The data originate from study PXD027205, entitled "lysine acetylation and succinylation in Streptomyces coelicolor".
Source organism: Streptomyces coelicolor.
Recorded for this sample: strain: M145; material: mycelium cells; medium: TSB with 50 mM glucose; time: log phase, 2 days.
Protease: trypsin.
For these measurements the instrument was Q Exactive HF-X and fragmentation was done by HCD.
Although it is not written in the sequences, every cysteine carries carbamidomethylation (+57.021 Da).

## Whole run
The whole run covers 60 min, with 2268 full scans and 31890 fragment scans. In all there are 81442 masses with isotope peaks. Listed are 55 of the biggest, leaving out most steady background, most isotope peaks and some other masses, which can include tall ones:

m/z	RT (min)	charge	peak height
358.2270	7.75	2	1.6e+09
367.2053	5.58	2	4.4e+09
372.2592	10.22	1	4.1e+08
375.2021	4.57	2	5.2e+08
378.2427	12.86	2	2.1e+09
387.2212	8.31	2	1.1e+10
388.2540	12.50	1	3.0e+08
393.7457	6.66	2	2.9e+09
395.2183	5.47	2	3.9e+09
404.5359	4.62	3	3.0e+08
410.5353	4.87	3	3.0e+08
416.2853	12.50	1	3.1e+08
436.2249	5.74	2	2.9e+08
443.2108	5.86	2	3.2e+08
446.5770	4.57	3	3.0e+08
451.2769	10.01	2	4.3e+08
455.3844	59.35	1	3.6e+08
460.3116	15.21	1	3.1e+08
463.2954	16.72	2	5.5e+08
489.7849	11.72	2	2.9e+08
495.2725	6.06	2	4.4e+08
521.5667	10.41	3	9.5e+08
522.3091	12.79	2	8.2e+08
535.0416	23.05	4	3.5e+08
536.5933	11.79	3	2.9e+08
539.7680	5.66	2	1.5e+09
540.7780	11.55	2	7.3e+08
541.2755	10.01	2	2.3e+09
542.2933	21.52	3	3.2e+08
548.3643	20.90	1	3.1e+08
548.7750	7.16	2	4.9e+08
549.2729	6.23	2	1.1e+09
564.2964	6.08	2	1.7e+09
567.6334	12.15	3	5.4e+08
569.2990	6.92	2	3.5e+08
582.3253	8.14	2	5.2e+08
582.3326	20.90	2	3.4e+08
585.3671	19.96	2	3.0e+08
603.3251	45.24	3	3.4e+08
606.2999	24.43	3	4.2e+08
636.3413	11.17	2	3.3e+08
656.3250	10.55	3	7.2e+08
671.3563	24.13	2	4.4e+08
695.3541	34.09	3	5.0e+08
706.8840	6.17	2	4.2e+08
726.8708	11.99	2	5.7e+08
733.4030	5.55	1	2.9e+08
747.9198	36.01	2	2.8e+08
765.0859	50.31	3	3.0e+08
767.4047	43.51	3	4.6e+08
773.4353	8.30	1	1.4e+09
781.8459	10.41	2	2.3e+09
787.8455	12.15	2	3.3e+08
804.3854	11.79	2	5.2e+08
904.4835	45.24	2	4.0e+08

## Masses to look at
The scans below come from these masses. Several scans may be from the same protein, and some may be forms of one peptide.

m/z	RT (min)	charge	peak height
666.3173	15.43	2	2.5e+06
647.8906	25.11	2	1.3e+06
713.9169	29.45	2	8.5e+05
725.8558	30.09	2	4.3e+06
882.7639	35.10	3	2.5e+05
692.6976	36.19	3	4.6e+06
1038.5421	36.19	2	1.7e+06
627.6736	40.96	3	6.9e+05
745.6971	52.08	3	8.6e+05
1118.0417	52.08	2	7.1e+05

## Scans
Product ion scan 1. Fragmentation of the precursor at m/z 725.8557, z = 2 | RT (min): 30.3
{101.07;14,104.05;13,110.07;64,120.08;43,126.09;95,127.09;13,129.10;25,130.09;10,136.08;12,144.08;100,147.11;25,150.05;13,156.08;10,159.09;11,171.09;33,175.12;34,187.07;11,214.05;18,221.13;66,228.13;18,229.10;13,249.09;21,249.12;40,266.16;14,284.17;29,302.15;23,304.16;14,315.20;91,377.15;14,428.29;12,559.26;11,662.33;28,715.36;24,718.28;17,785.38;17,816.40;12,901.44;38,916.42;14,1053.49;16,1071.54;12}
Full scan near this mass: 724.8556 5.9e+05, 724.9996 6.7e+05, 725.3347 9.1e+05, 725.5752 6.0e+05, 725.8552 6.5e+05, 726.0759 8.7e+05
Interpretation: TFMK[+42.0106]WGDDIPAK, probability 99%
Protein: Acetyl-coenzyme A synthetase (acsA, Q9X928)
What each peak is: 147.11 y1+; 315.20 y3+; 428.29 y4+; 715.36 y7+; 901.44 y8+; 1071.54 y9+; 249.12 b2+; 129.10 y1-H2O+; 130.09 y1-NH3+; 221.13 a2+; 104.05 Imm-M; 120.08 Imm-F; 126.09 Imm-K(ac)-NH3; 159.09 Imm-W

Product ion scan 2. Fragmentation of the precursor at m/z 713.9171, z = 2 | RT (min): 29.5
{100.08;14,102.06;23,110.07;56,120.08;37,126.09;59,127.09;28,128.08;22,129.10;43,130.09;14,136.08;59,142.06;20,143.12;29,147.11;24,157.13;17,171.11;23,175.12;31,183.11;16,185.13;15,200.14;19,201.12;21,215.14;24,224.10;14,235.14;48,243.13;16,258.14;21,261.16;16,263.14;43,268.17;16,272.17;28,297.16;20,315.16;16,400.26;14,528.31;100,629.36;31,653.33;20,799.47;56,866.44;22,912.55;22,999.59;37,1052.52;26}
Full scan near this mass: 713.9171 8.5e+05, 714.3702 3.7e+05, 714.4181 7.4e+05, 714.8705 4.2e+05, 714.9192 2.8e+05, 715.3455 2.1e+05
Interpretation: GLSGLSLGITPK[+42.0106]NK, probability 99%
Protein: Iron-sulfur cluster carrier protein (SCO5152, Q9FBK6)
What each peak is: 147.11 y1+; 261.16 y2+; 528.31 y4+; 629.36 y5+; 799.47 y7+; 912.55 y8+; 999.59 y9+; 171.11 b2+; 258.14 b3+; 315.16 b4+; 129.10 y1-H2O+; 130.09 y1-NH3+; 297.16 b4-H2O+; 143.12 a2+; 126.09 Imm-K(ac)-NH3

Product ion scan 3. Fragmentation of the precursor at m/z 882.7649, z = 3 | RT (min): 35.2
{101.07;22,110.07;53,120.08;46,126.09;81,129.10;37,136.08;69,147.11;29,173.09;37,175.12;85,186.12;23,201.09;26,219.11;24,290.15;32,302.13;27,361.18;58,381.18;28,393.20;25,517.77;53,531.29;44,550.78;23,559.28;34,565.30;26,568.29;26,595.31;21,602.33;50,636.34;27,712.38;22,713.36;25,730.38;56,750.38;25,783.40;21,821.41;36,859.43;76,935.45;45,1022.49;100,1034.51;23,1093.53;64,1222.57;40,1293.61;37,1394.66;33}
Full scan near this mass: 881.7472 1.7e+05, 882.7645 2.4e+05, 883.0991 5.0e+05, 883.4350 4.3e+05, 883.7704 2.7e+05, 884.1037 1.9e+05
Interpretation: FAPPADLAANANVTAEAYEQAK[+42.0106]ADR, probability 99%
Protein: Acetyl-coenzyme A synthetase (acsA, Q9X928)
What each peak is: 175.12 y1+; 290.15 y2+; 361.18 y3+; 531.29 y4+; 602.33 y5+; 730.38 y6+; 859.43 y7+; 1022.49 y8+; 1093.53 y9+; 1222.57 y10+; 1293.61 y11+; 1394.66 y12+; 219.11 b2+; 783.40 b8+; 713.36 y6-NH3+; 173.09 int TA; 201.09 int AE; 302.13 int TAE; 381.18 int PPAD; 565.30 int PPADLA; 101.07 Imm-Q; 120.08 Imm-F; 126.09 Imm-K(ac)-NH3; 136.08 Imm-Y

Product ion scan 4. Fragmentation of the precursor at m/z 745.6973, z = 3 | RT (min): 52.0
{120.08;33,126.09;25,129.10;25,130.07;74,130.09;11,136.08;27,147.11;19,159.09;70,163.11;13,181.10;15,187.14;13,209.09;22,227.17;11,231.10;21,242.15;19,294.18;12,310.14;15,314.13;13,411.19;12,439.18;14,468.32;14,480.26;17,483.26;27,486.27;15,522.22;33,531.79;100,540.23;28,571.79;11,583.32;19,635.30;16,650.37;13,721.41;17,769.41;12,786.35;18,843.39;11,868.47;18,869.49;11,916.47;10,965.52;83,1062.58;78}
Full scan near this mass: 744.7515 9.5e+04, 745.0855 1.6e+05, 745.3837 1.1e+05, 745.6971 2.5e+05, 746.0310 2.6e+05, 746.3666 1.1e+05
Interpretation: EPTETLDWSNPPFAK[+42.0106]WFK, probability 99%
Protein: Acetyl-coenzyme A synthetase (acsA, Q9X928)
What each peak is: 147.11 y1+; 294.18 y2+; 480.26 y3+; 650.37 y4+; 721.41 y5+; 868.47 y6+; 965.52 y7+; 483.26 y7++; 1062.58 y8+; 531.79 y8++; 786.35 b7+; 129.10 y1-H2O+; 130.09 y1-NH3+; 209.09 b2-H2O+; 310.14 b3-H2O+; 439.18 b4-H2O+; 540.23 b5-H2O+; 231.10 int TE; 242.15 int AK[+42.0106]; 486.27 int PFAK[+42.0106]; 583.32 int PPFAK[+42.0106]; 769.41 int PPFAK[+42.0106]W; 120.08 Imm-F; 126.09 Imm-K(ac)-NH3; 159.09 Imm-W

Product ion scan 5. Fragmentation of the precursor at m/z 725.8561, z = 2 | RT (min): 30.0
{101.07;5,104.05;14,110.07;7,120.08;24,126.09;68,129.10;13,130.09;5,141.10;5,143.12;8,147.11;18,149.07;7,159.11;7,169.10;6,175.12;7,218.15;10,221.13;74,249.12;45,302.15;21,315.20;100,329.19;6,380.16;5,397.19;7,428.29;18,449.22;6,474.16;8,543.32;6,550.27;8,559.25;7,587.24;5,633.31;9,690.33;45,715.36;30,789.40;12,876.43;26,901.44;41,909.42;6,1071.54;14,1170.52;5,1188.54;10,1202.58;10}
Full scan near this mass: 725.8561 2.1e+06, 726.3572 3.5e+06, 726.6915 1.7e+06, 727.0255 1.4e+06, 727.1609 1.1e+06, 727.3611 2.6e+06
Same precursor as scan 1 and at about the same time. The peaks in common include that scan's b2+, y1+, y3+, y4+, y7+, y8+ and y9+.
Interpretation: TFMK[+42.0106]WGDDIPAK, probability 99%
Protein: Acetyl-coenzyme A synthetase (acsA, Q9X928)
What each peak is: 147.11 y1+; 218.15 y2+; 315.20 y3+; 428.29 y4+; 543.32 y5+; 715.36 y7+; 901.44 y8+; 1071.54 y9+; 1202.58 y10+; 249.12 b2+; 380.16 b3+; 550.27 b4+; 397.19 b6++; 129.10 y1-H2O+; 130.09 y1-NH3+; 221.13 a2+; 141.10 int PA-CO; 169.10 int PA; 302.15 int MK[+42.0106]; 449.22 int FMK[+42.0106]; 474.16 int WGDD; 104.05 Imm-M; 120.08 Imm-F; 126.09 Imm-K(ac)-NH3; 143.12 Imm-K(ac)

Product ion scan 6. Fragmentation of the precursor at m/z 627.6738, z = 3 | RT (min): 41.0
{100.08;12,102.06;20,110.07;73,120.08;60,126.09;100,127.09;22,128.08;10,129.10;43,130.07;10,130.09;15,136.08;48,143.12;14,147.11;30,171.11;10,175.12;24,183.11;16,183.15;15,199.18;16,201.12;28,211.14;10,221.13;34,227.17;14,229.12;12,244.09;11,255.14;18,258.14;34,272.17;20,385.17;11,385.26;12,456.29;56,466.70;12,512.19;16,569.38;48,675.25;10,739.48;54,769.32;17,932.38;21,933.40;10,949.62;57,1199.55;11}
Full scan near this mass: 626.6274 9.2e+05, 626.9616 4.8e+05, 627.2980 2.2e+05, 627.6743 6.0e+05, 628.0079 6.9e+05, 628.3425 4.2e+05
Interpretation: SK[+42.0106]DQMHYPLGLLALPR, probability 99%
Protein: CDA peptide synthetase III (cdaPS3, Q8CJX2)
What each peak is: 175.12 y1+; 272.17 y2+; 385.26 y3+; 456.29 y4+; 569.38 y5+; 739.48 y7+; 949.62 y9+; 258.14 b2+; 769.32 b6+; 385.17 b6++; 932.38 b7+; 466.70 b7++; 1199.55 b10+; 255.14 y2-NH3+; 171.11 int LG; 183.15 int PL-CO; 199.18 int LL-CO; 211.14 int PL; 227.17 int LL; 244.09 int DQ; 512.19 int DQMH; 110.07 Imm-H; 126.09 Imm-K(ac)-NH3; 136.08 Imm-Y; 143.12 Imm-K(ac)

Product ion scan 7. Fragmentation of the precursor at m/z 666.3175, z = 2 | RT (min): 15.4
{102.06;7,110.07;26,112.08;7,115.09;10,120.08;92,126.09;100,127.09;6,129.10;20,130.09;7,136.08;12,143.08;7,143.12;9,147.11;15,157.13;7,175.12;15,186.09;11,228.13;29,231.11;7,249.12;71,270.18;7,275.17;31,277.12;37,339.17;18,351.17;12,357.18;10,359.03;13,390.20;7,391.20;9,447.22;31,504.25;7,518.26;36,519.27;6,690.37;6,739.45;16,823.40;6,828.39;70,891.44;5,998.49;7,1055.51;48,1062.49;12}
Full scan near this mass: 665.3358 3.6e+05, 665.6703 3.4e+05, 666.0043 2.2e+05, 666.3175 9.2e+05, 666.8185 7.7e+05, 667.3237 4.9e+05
Interpretation: FEGK[+42.0106]YFAGDGAK, probability 99%
Protein: Acetyl-coenzyme A synthetase (acsA, Q9X928)
What each peak is: 147.11 y1+; 275.17 y3+; 390.20 y4+; 447.22 y5+; 518.26 y6+; 828.39 y8+; 998.49 y9+; 1055.51 y10+; 277.12 b2+; 504.25 b4+; 129.10 y1-H2O+; 130.09 y1-NH3+; 249.12 a2+; 228.13 int GK[+42.0106]; 339.17 int EGK[+42.0106]-H2O; 357.18 int EGK[+42.0106]; 102.06 Imm-E; 120.08 Imm-F; 126.09 Imm-K(ac)-NH3; 136.08 Imm-Y; 143.12 Imm-K(ac)

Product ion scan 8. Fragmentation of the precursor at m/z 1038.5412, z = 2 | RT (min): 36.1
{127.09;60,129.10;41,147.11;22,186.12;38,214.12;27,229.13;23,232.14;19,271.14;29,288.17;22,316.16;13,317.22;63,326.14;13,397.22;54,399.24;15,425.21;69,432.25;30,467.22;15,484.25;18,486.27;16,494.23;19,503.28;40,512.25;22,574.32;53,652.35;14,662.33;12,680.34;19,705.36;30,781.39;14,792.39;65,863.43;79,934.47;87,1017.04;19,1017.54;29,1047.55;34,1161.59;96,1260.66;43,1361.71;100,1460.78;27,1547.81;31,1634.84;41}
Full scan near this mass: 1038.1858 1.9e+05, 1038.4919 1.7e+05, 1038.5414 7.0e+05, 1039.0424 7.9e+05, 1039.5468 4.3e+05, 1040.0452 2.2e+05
Interpretation: no peptide assigned

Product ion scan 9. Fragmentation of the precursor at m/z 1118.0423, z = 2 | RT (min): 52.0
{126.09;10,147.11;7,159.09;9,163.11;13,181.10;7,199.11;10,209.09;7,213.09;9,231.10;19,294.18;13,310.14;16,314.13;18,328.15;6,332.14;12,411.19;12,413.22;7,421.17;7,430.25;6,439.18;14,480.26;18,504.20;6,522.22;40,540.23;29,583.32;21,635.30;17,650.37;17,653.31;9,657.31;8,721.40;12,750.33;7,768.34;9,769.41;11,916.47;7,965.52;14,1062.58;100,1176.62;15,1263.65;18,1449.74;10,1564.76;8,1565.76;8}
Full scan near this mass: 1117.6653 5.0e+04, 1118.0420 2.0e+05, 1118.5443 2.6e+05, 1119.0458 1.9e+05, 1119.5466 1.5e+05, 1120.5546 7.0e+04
The same neutral mass as scan 4, in a different charge state and at about the same time. The peaks in common include that scan's y1+, y2+, y3+, y4+, y5+, y7+ and y8+.
Interpretation: EPTETLDWSNPPFAK[+42.0106]WFK, probability 99%
Protein: Acetyl-coenzyme A synthetase (acsA, Q9X928)
What each peak is: 147.11 y1+; 294.18 y2+; 480.26 y3+; 650.37 y4+; 721.40 y5+; 965.52 y7+; 1062.58 y8+; 1176.62 y9+; 1263.65 y10+; 1449.74 y11+; 1564.76 y12+; 328.15 b3+; 209.09 b2-H2O+; 310.14 b3-H2O+; 439.18 b4-H2O+; 540.23 b5-H2O+; 653.31 b6-H2O+; 768.34 b7-H2O+; 199.11 a2+; 213.09 int TE-H2O; 231.10 int TE; 314.13 int TET-H2O; 332.14 int TET; 413.22 int PPFA; 583.32 int PPFAK[+42.0106]; 657.31 int PTETLD; 769.41 int PPFAK[+42.0106]W; 126.09 Imm-K(ac)-NH3; 159.09 Imm-W; 1565.76 y12+ iso1

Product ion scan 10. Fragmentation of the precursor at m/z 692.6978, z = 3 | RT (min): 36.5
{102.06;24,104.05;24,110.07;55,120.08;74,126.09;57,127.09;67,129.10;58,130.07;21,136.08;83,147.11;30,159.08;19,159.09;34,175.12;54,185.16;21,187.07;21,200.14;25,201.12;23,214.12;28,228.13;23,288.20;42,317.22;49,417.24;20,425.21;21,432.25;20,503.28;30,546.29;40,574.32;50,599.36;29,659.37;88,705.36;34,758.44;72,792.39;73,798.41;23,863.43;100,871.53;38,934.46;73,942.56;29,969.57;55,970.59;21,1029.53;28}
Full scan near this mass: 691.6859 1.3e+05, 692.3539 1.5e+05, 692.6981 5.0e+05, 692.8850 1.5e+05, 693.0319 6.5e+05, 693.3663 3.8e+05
Interpretation: GGVGK[+43.0058]SSVTVNLAASMAADGLK, probability 90%
Protein: Iron-sulfur cluster carrier protein (SCO5152, Q9FBK6)
What each peak is: 147.11 y1+; 317.22 y3+; 432.25 y4+; 503.28 y5+; 574.32 y6+; 705.36 y7+; 792.39 y8+; 863.43 y9+; 934.46 y10+; 214.12 b3+; 1029.53 b11+; 129.10 y1-H2O+; 425.21 b5-NH3+; 798.41 b9-H2O+; 104.05 Imm-M

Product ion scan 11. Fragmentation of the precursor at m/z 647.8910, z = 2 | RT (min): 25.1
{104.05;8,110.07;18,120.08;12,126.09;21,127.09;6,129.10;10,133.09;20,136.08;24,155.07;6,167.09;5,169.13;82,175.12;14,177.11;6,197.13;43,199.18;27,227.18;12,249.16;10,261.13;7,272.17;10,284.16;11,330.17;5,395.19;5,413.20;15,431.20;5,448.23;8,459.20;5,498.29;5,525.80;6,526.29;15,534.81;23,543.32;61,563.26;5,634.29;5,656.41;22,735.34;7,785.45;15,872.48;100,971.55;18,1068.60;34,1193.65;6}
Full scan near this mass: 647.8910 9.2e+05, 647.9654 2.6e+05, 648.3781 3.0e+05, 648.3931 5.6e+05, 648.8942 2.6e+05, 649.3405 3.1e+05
Interpretation: ILPVSELPK[+42.0106]TR, probability 99%
Protein: Acetyl-coenzyme A synthetase (acsA, Q9X928)
What each peak is: 175.12 y1+; 543.32 y4+; 656.41 y5+; 785.45 y6+; 872.48 y7+; 971.55 y8+; 1068.60 y9+; 534.81 y9++; 227.18 b2+; 525.80 y9-H2O++; 199.18 a2+; 169.13 int PV-CO; 197.13 int PV; 284.16 int PVS; 330.17 int SEL; 413.20 int PVSE; 126.09 Imm-K(ac)-NH3

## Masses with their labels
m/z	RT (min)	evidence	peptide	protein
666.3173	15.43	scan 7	FEGK[+42.0106]YFAGDGAK	acsA
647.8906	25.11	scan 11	ILPVSELPK[+42.0106]TR	acsA
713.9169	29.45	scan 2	GLSGLSLGITPK[+42.0106]NK	Iron-sulfur cluster carrier protein (Q9FBK6)
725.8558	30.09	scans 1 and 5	TFMK[+42.0106]WGDDIPAK	acsA
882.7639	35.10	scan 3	FAPPADLAANANVTAEAYEQAK[+42.0106]ADR	acsA
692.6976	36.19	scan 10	GGVGK[+43.0058]SSVTVNLAASMAADGLK	Iron-sulfur cluster carrier protein (Q9FBK6)
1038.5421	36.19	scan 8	unknown	-
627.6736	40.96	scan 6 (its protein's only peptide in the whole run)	SK[+42.0106]DQMHYPLGLLALPR	cdaPS3 (rests on one peptide)
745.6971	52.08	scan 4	EPTETLDWSNPPFAK[+42.0106]WFK	acsA
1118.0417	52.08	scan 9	EPTETLDWSNPPFAK[+42.0106]WFK	acsA

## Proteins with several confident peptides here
- Scans 1, 3, 4, 5, 7, 9 and 11: 5 peptides of Acetyl-coenzyme A synthetase (acsA, Q9X928). These scans cover residues 16-40, 56-73, 364-375, 493-504 and 597-607 of its 651 residues.
- Scans 2 and 10: 2 peptides of Iron-sulfur cluster carrier protein (SCO5152, Q9FBK6). These scans cover residues 121-142 and 363-376 of its 377 residues.